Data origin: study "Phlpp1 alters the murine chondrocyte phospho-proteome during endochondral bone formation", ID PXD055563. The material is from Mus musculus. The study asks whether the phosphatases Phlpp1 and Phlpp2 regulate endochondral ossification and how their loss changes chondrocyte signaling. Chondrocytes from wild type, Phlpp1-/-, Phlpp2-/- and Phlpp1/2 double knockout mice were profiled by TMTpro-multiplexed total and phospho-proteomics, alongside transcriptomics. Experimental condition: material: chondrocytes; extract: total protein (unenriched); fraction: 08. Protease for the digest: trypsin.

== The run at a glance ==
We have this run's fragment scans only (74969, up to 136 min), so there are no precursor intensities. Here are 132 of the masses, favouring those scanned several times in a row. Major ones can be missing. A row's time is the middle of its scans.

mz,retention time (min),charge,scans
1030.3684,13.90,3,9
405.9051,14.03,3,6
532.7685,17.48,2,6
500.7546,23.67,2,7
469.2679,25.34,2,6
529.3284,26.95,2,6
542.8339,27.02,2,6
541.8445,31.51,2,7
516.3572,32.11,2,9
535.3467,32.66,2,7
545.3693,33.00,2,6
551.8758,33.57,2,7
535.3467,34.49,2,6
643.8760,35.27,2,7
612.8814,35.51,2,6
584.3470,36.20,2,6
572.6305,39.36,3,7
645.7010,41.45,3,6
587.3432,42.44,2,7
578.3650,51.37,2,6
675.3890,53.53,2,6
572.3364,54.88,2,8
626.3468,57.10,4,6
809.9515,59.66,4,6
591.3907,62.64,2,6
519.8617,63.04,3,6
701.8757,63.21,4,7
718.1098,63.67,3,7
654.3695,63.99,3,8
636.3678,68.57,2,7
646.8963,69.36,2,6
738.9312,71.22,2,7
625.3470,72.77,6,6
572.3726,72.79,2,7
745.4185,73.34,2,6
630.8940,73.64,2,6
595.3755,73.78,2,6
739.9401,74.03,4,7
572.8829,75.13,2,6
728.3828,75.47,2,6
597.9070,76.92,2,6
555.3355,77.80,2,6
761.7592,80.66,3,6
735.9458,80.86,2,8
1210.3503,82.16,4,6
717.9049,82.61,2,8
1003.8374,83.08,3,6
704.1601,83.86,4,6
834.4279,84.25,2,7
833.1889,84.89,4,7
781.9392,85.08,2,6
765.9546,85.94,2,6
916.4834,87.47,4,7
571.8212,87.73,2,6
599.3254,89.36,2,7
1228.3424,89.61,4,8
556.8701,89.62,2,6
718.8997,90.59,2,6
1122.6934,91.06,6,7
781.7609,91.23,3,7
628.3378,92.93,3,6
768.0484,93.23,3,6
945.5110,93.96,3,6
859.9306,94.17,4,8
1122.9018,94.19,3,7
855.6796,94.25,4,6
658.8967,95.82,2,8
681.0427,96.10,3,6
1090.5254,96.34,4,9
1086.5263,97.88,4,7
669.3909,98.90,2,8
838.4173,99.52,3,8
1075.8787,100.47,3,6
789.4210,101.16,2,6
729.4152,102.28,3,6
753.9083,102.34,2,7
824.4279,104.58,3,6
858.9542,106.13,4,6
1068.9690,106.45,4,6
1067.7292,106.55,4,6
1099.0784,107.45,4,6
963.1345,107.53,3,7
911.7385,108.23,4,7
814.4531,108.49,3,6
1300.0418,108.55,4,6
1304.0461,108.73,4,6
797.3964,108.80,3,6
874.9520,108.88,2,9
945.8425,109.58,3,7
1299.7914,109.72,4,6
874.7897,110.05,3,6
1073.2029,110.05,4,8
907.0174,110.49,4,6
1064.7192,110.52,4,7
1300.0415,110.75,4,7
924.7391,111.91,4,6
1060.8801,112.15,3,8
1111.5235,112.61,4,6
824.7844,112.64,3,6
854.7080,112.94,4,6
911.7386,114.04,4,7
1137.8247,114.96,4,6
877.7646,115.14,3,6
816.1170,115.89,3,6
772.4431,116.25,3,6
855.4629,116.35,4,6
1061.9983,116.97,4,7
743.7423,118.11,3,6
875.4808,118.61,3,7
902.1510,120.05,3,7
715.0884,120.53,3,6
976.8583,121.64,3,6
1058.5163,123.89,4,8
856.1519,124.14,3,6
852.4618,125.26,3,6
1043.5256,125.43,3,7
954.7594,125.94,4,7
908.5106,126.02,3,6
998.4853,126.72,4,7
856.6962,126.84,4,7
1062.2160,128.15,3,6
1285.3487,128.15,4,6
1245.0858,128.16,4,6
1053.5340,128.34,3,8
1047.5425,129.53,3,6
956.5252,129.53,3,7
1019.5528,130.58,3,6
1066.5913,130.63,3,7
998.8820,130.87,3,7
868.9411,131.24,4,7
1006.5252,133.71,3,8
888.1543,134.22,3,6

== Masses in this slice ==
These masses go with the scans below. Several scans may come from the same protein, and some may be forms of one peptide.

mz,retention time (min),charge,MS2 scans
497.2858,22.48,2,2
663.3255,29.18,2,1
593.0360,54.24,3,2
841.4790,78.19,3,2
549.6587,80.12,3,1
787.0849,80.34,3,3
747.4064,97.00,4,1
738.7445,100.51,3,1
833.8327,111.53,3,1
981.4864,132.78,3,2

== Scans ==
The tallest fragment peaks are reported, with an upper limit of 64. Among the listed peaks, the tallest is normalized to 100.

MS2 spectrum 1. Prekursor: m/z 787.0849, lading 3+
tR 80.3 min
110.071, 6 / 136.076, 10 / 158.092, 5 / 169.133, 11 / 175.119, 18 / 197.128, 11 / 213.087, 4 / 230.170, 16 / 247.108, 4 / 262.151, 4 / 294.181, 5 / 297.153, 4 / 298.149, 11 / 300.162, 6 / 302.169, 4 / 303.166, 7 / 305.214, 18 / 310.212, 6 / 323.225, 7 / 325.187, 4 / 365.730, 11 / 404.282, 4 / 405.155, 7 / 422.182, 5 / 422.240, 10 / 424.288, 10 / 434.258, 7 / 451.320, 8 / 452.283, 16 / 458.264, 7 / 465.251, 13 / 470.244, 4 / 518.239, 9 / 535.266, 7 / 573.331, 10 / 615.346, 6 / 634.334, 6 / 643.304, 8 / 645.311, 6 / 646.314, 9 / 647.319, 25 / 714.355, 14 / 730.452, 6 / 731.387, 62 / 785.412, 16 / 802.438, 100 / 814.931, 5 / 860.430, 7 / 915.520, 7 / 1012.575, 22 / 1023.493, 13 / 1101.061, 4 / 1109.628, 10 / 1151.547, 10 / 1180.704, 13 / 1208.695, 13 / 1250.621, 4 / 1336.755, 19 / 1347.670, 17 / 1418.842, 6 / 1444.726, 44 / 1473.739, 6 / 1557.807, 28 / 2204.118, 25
Identified fragments: 136.076: immonium Y; 158.092: y1-NH3; 169.133: internal PV-CO; 175.119: y1; 197.128: internal PV; 213.087: internal PD; 262.151: y2; 294.181: internal PPV; 305.214: intact tag; 310.212: internal PVL; 325.187: internal PVQ; 405.155: y3-NH3; 422.182: y3; 422.240: internal PPVQ; 434.258: b1; 458.264: b5++; 470.244: internal PVLC(cam); 518.239: y4-NH3; 535.266: y4; 573.331: b2-NH3; 634.334: y5; 714.355: y6-NH3; 731.387: y6; 785.412: b4-NH3; 802.438: b4; 814.931: b11++; 860.430: y7; 915.520: b5; 1012.575: b6; 1023.493: y8; 1109.628: b7; 1151.547: y9; 1180.704: a8; 1208.695: b8; 1250.621: y10; 1336.755: b9; 1347.670: y11; 1444.726: y12; 1557.807: y13
Peptide: (tmtpro)-ERPDLPPVQYEPVLC(cam)SR
Confidence in the match: almost certain, 99%
Other possibilities: -
Protein: Protein transport protein Sec23B (Sec23b, Q9D662)

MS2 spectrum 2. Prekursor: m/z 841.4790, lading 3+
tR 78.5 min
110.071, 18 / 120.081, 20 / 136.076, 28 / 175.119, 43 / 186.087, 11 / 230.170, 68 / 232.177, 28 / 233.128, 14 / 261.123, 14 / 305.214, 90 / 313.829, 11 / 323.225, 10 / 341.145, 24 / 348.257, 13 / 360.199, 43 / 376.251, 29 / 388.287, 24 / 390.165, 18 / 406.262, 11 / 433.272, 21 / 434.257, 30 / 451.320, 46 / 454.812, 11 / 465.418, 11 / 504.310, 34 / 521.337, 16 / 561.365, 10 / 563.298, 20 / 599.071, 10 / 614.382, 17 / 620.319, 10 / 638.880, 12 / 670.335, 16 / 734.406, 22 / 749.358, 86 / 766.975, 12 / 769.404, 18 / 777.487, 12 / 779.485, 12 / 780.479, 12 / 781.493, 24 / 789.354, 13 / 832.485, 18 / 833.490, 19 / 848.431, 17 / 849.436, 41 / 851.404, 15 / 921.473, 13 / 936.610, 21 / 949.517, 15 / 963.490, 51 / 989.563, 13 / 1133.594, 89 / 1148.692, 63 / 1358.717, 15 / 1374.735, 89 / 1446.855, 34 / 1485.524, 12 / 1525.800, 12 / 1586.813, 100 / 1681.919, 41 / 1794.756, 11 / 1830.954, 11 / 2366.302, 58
Identified fragments: 136.076: immonium Y; 175.119: y1; 186.087: internal GQ; 233.128: internal PY-CO; 261.123: internal PY; 305.214: intact tag; 341.145: internal PDQ; 348.257: a1; 360.199: y3; 376.251: b1; 390.165: internal PYE; 433.272: b2; 504.310: b3; 561.365: internal GAK(tmtpro); 638.880: b7++; 749.358: y6; 780.479: b10++; 936.610: b4; 963.490: y8; 1133.594: y10; 1148.692: b6; 1374.735: y12; 1446.855: b9; 1586.813: y14
Peptide: (tmtpro)-AGAK(tmtpro)PDQIGIITPYEGQR
Confidence in the match: almost certain, 99%
Other possibilities: -
Protein: Regulator of nonsense transcripts 1 (Upf1, Q9EPU0)

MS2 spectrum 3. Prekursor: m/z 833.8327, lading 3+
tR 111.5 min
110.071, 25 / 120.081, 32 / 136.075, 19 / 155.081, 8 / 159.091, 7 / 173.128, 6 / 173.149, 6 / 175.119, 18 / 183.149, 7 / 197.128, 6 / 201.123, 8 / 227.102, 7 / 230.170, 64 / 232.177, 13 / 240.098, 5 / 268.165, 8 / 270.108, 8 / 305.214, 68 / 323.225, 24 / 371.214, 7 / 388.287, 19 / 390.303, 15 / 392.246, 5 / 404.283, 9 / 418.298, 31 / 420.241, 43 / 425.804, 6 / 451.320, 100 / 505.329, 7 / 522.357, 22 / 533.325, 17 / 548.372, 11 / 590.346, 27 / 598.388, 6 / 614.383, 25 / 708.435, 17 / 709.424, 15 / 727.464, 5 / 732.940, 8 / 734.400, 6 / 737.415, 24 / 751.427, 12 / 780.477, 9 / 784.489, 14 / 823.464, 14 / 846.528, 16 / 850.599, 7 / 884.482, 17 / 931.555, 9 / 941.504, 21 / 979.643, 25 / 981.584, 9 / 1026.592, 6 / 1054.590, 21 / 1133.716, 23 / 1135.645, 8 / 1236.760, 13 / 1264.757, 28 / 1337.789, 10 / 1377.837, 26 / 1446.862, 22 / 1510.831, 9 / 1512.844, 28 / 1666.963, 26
Identified fragments: 159.091: immonium W; 305.214: intact tag; 390.303: a1; 418.298: b1; 425.804: b2++; 451.320: y1; 505.329: y2-NH3; 522.357: y2; 708.435: y3; 732.940: b8++; 780.477: b9-H2O++; 823.464: y4; 850.599: b2; 979.643: b3; 1133.716: b5; 1236.760: a6; 1264.757: b6; 1377.837: b7; 1446.862: b8-H2O
Peptide: (tmtpro)-LK(tmtpro)EPGMLSLVDWAK(tmtpro)
Confidence in the match: almost certain, 99%
Other possibilities: -
Protein: Histone-lysine N-methyltransferase SETD1A (Setd1a, E9PYH6)
Likely co-fragmented peptide: (tmtpro)-DLGFFGIYK(tmtpro) (2+), giving 533.325: b2; 590.346: b3; 614.383: y2; 727.464: y3; 737.415: b4; 784.489: y4; 884.482: b5; 931.555: y5; 941.504: b6; 1054.590: b7; 1135.645: y7

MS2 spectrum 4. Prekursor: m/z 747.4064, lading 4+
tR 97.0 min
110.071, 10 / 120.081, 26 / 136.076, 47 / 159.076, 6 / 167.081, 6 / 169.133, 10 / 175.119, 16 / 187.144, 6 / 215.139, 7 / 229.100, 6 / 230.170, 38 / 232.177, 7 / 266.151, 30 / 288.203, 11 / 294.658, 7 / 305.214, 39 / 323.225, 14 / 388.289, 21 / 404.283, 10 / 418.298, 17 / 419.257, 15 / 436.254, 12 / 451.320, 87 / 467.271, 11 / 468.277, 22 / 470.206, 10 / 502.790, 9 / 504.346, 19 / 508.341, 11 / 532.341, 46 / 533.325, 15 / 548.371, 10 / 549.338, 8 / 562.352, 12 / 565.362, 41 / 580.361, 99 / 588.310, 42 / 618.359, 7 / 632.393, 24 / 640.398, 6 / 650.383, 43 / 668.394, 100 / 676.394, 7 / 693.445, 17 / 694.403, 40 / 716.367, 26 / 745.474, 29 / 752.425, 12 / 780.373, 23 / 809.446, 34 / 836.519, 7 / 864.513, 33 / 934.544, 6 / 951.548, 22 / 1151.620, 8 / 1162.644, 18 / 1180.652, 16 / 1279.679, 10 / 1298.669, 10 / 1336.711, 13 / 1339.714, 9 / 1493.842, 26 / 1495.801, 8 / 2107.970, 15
Identified fragments: 136.076: immonium Y; 305.214: intact tag; 451.320: y1; 468.277: b1; 562.352: y2-H2O; 580.361: y2; 640.398: a3; 650.383: b3-H2O; 668.394: b3; 693.445: y3; 836.519: a5; 864.513: b5; 934.544: y6-H2O; 951.548: b6; 1151.620: b8; 1162.644: y8-H2O; 1180.652: y8; 1279.679: b10
Peptide: (tmtpro)-YLSPVSAEGAQGGTIAPMTGTIEK(tmtpro)
Confidence in the match: highly likely, 90%
Other possibilities: -
Protein: Methylcrotonoyl-CoA carboxylase subunit alpha, mitochondrial (Mccc1, Q99MR8)

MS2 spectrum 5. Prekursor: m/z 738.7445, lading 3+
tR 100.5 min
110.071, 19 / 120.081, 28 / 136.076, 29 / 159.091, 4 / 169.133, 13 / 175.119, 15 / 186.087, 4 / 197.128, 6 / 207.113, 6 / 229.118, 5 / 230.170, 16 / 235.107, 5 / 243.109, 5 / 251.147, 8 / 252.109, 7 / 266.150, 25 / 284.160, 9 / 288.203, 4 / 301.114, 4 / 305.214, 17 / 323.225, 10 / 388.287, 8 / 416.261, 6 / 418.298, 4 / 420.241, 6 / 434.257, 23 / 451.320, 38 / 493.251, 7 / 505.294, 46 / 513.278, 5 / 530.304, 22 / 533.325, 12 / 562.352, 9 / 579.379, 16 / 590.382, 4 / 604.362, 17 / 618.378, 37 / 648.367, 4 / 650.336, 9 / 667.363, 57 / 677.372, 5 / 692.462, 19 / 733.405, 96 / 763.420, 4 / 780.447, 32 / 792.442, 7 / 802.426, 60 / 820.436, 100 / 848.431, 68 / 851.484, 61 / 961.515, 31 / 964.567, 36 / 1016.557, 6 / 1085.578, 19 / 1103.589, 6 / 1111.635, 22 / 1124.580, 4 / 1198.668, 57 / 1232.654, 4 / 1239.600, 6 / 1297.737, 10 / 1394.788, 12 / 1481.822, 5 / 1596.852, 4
Identified fragments: 110.071: immonium H; 120.081: immonium F; 169.133: internal PV-CO; 175.119: y1; 197.128: internal PV; 207.113: internal SF-CO; 229.118: internal ID; 235.107: internal SF; 243.109: internal NQ; 252.109: internal HN; 266.150: internal SPV-H2O; 284.160: internal SPV; 288.203: y2; 305.214: intact tag; 416.261: y3; 434.257: b1; 493.251: internal LHNQ; 505.294: b2; 513.278: y4-NH3; 530.304: y4; 590.382: a3; 618.378: b3; 650.336: y5-NH3; 667.363: y5; 733.405: b4; 763.420: y6-NH3; 780.447: y6; 792.442: a5; 802.426: b5-H2O; 820.436: b5; 851.484: y7; 964.567: y8; 1016.557: b7; 1085.578: b8-H2O; 1103.589: b8; 1111.635: y9; 1198.668: y10; 1232.654: b9-H2O; 1297.737: y11; 1394.788: y12; 1481.822: y13; 1596.852: y14
Peptide: (tmtpro)-EAIDSPVSFLALHNQIR
Confidence in the match: almost certain, 99%
Other possibilities: -
Protein: Regulator of nonsense transcripts 1 (Upf1, Q9EPU0)
Likely co-fragmented peptide: (tmtpro)-DLAEDLYDGQVLQK(tmtpro) (3+), giving 451.320: y1; 533.325: b2; 579.379: y2; 604.362: b3; 692.462: y3; 848.431: b5; 961.515: b6; 1124.580: b7; 1239.600: b8

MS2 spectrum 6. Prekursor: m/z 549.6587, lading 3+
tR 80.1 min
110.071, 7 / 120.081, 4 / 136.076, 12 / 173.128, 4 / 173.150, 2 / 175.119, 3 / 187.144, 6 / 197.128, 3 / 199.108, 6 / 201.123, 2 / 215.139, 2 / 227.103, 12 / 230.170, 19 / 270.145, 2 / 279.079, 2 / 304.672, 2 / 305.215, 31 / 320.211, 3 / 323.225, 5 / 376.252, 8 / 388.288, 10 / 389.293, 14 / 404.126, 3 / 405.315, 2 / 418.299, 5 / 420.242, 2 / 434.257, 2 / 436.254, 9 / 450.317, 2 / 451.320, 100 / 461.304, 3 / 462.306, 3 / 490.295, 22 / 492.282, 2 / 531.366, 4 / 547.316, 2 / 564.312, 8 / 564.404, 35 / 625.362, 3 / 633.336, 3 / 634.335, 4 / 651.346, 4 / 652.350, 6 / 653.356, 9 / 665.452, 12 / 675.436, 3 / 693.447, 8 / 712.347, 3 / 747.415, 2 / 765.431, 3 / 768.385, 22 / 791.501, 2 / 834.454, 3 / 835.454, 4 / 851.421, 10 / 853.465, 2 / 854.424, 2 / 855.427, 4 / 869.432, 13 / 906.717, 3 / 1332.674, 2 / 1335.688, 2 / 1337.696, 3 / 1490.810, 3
Identified fragments: 136.076: immonium Y; 187.144: internal TL-CO; 197.128: internal TL-H2O; 215.139: internal TL; 305.215: intact tag; 376.252: b1; 451.320: y1; 490.295: b2; 564.404: y2; 625.362: a3; 653.356: b3; 665.452: y3; 768.385: b4; 851.421: b5-H2O; 869.432: b5
Peptide: (tmtpro)-ANYDTLTLK(tmtpro)
Confidence in the match: almost certain, 99%
Other possibilities: -
Protein: Armadillo-like helical domain-containing protein 3 (Armh3, Q6PD19)

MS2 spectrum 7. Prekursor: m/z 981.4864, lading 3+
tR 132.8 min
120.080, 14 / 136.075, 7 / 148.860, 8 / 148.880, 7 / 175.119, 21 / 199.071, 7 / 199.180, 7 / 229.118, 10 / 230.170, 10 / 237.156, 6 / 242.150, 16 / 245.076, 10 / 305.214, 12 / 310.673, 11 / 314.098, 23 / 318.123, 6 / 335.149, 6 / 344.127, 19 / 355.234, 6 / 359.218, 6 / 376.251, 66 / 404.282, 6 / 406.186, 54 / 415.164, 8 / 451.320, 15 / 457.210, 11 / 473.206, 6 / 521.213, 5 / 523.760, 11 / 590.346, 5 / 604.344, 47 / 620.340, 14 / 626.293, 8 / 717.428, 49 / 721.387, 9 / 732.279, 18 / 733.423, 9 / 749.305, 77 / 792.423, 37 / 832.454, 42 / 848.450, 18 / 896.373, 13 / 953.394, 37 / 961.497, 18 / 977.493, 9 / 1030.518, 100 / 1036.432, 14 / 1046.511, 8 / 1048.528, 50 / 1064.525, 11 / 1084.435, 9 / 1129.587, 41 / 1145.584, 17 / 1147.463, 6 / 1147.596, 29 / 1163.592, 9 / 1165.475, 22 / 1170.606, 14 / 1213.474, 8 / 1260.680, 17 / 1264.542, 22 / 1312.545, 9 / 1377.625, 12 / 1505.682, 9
Identified fragments: 120.080: immonium F; 175.119: y1; 229.118: internal LD; 242.150: internal IQ; 245.076: internal DE; 305.214: intact tag; 318.123: y2-NH3; 335.149: y2; 344.127: internal PMD; 355.234: internal IIQ; 376.251: b1; 406.186: y3; 415.164: internal PMDA; 457.210: internal PMLD; 521.213: y4; 604.344: b3; 717.428: b4; 732.279: y6-NH3; 749.305: y6; 832.454: b5; 896.373: y7; 953.394: y8; 961.497: b6; 1030.518: b7-H2O; 1036.432: y9-CH4SO; 1048.528: b7; 1129.587: b8-H2O; 1147.596: b8; 1165.475: y10-CH4SO; 1260.680: b9; 1264.542: y11-CH4SO; 1377.625: y12-CH4SO; 1505.682: y13-CH4SO
Peptide: (tmtpro)-APMLDESVIIQLVEM(ox)GFPMDAC(cam)R
Confidence in the match: almost certain, 98%
Other possibilities: -
Protein: a variant or close relative of Ubiquitin carboxyl-terminal hydrolase 5 (Usp5, P56399)

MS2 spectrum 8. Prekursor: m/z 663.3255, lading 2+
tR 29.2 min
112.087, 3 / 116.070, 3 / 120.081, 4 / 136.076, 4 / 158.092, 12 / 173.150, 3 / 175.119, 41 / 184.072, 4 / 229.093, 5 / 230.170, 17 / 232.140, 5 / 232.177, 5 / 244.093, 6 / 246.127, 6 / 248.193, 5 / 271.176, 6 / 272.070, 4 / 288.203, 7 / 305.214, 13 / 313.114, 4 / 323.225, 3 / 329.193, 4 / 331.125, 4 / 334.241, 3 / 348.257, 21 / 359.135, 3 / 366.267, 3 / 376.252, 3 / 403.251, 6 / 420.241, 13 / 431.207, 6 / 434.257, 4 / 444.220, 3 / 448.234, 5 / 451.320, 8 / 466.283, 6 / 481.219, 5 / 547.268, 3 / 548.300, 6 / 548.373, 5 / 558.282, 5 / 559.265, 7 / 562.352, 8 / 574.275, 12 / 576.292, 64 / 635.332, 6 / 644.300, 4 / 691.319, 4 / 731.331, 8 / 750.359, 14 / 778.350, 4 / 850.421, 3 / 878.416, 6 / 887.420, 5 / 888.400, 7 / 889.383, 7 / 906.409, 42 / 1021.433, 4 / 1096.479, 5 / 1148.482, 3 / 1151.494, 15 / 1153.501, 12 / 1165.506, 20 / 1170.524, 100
Identified fragments: 112.087: immonium R-NH3; 158.092: y1-NH3; 175.119: y1; 244.093: internal DQ; 271.176: y2-NH3; 288.203: y2; 305.214: intact tag; 313.114: internal QSD-H2O; 331.125: internal QSD; 420.241: b1; 431.207: y3-NH3; 448.234: y3; 548.300: b2; 558.282: y4-H2O; 559.265: y4-NH3; 576.292: y4; 635.332: b3; 691.319: y5; 750.359: b4; 778.350: y6; 850.421: a5; 878.416: b5; 888.400: y7-H2O; 889.383: y7-NH3; 906.409: y7
Peptide: (tmtpro)-DQSDQC(cam)LR
Confidence in the match: almost certain, 99%
Other possibilities: -
Protein: Methylcrotonoyl-CoA carboxylase subunit alpha, mitochondrial (Mccc1, Q99MR8)

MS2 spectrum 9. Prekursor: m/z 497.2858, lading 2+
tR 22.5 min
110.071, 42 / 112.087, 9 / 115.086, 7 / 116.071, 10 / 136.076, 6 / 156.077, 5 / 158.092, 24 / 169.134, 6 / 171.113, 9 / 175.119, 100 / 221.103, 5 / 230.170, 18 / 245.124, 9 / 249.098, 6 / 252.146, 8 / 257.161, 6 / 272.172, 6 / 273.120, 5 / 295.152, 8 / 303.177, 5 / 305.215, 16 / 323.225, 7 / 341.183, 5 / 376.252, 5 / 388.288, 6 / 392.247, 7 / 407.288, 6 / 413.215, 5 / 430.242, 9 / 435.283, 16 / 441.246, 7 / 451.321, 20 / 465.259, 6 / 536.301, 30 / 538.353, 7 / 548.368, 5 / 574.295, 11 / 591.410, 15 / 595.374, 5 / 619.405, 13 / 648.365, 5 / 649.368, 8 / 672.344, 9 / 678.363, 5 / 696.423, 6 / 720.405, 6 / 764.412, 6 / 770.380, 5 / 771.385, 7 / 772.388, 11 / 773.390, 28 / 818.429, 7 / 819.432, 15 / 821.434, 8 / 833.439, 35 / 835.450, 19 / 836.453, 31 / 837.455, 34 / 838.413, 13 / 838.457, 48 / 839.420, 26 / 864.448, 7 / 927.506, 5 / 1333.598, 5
Identified fragments: none
Peptide: unassigned

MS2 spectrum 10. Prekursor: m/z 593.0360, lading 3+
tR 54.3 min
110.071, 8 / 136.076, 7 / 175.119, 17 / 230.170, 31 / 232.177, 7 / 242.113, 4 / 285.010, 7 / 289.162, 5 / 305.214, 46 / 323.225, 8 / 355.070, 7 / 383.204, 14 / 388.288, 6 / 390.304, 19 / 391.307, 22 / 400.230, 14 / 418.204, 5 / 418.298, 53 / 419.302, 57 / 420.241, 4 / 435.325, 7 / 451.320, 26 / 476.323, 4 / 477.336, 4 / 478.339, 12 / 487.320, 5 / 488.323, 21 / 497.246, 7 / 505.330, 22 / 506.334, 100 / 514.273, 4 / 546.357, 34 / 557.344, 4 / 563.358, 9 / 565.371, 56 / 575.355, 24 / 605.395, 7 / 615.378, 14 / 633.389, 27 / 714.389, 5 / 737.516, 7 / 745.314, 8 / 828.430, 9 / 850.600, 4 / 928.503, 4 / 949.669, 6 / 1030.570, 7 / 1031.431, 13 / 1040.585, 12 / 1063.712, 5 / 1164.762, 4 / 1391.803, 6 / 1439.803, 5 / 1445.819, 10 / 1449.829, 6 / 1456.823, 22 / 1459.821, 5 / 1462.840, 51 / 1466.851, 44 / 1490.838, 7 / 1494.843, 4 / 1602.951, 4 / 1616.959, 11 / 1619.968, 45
Identified fragments: 175.119: y1; 305.214: intact tag; 383.204: y4-NH3; 400.230: y4; 497.246: y5-NH3; 514.273: y5; 714.389: y7; 737.516: b1; 828.430: y8; 850.600: b2; 949.669: b3; 1040.585: y10; 1063.712: b4; 1164.762: b5
Peptide: (tmtpro)-K(tmtpro)LVNTVNPGAR
Confidence in the match: highly likely, 90%
Other possibilities: -
Protein: Regulator of nonsense transcripts 1 (Upf1, Q9EPU0)

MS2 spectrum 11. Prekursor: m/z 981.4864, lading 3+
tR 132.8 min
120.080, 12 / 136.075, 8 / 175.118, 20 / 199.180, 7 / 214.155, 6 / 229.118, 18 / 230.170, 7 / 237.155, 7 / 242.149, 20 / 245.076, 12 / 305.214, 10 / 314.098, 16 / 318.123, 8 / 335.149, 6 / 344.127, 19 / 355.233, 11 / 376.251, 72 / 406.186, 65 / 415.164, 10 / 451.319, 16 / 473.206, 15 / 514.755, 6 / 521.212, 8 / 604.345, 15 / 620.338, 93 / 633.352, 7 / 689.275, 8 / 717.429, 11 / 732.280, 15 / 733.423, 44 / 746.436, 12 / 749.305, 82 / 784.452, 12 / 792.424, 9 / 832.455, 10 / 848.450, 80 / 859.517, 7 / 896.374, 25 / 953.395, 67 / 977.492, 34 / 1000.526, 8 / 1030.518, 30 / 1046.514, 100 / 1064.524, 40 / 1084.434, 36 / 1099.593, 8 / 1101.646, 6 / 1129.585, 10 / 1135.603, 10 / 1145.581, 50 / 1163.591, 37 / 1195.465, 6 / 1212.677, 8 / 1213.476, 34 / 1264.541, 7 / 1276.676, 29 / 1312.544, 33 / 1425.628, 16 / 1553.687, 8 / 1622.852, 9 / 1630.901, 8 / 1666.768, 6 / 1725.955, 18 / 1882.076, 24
Same precursor as scan 7 and at about the same time. A modification may sit on another residue here, which would move the fragments between the two sites. Recurring here: scan 7's b1, y1, y2, y3, y4, y6, y7 and y8.
Identified fragments: 120.080: immonium F; 175.118: y1; 214.155: internal IQ-CO; 229.118: internal LD; 242.149: internal IQ; 245.076: internal DE; 305.214: intact tag; 318.123: y2-NH3; 335.149: y2; 344.127: internal PMD; 355.233: internal IIQ; 376.251: b1; 406.186: y3; 415.164: internal PMDA; 473.206: internal PM(ox)LD; 521.212: y4; 620.338: b3; 689.275: internal PM(ox)LDES; 732.280: y6-NH3; 733.423: b4; 749.305: y6; 784.452: b5-CH4SO; 848.450: b5; 896.374: y7; 953.395: y8; 977.492: b6; 1000.526: b7-CH4SO; 1046.514: b7-H2O; 1064.524: b7; 1084.434: y9; 1099.593: b8-CH4SO; 1135.603: a8; 1145.581: b8-H2O; 1163.591: b8; 1195.465: y10-H2O; 1212.677: b9-CH4SO; 1213.476: y10; 1276.676: b9; 1312.544: y11; 1425.628: y12; 1553.687: y13; 1630.901: b12; 1666.768: y14
Peptide: (tmtpro)-APM(ox)LDESVIIQLVEMGFPMDAC(cam)R
Confidence in the match: almost certain, 99%
Other possibilities: -
Protein: a variant or close relative of Ubiquitin carboxyl-terminal hydrolase 5 (Usp5, P56399)

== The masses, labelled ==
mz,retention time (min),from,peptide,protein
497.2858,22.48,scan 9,no label,-
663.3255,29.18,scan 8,(tmtpro)-DQSDQC(cam)LR,Mccc1
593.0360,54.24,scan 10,(tmtpro)-K(tmtpro)LVNTVNPGAR,Upf1
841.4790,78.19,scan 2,(tmtpro)-AGAK(tmtpro)PDQIGIITPYEGQR,Upf1
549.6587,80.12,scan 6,(tmtpro)-ANYDTLTLK(tmtpro),Armh3
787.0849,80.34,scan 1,(tmtpro)-ERPDLPPVQYEPVLC(cam)SR,Sec23b
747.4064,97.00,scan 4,(tmtpro)-YLSPVSAEGAQGGTIAPMTGTIEK(tmtpro),Mccc1
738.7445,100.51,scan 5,(tmtpro)-EAIDSPVSFLALHNQIR,Upf1
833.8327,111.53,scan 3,(tmtpro)-LK(tmtpro)EPGMLSLVDWAK(tmtpro),Setd1a
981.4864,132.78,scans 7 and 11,(tmtpro)-APM(ox)LDESVIIQLVEMGFPMDAC(cam)R,a variant or close relative of Usp5

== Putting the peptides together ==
- Scans 2, 5 and 10: 3 peptides of Regulator of nonsense transcripts 1 (Upf1, Q9EPU0). These scans cover residues 556-572, 789-806 and 924-934 of its 1124 residues.
- Scans 4 and 8: 2 peptides of Methylcrotonoyl-CoA carboxylase subunit alpha, mitochondrial (Mccc1, Q99MR8). These scans cover residues 181-188 and 632-655 of its 717 residues.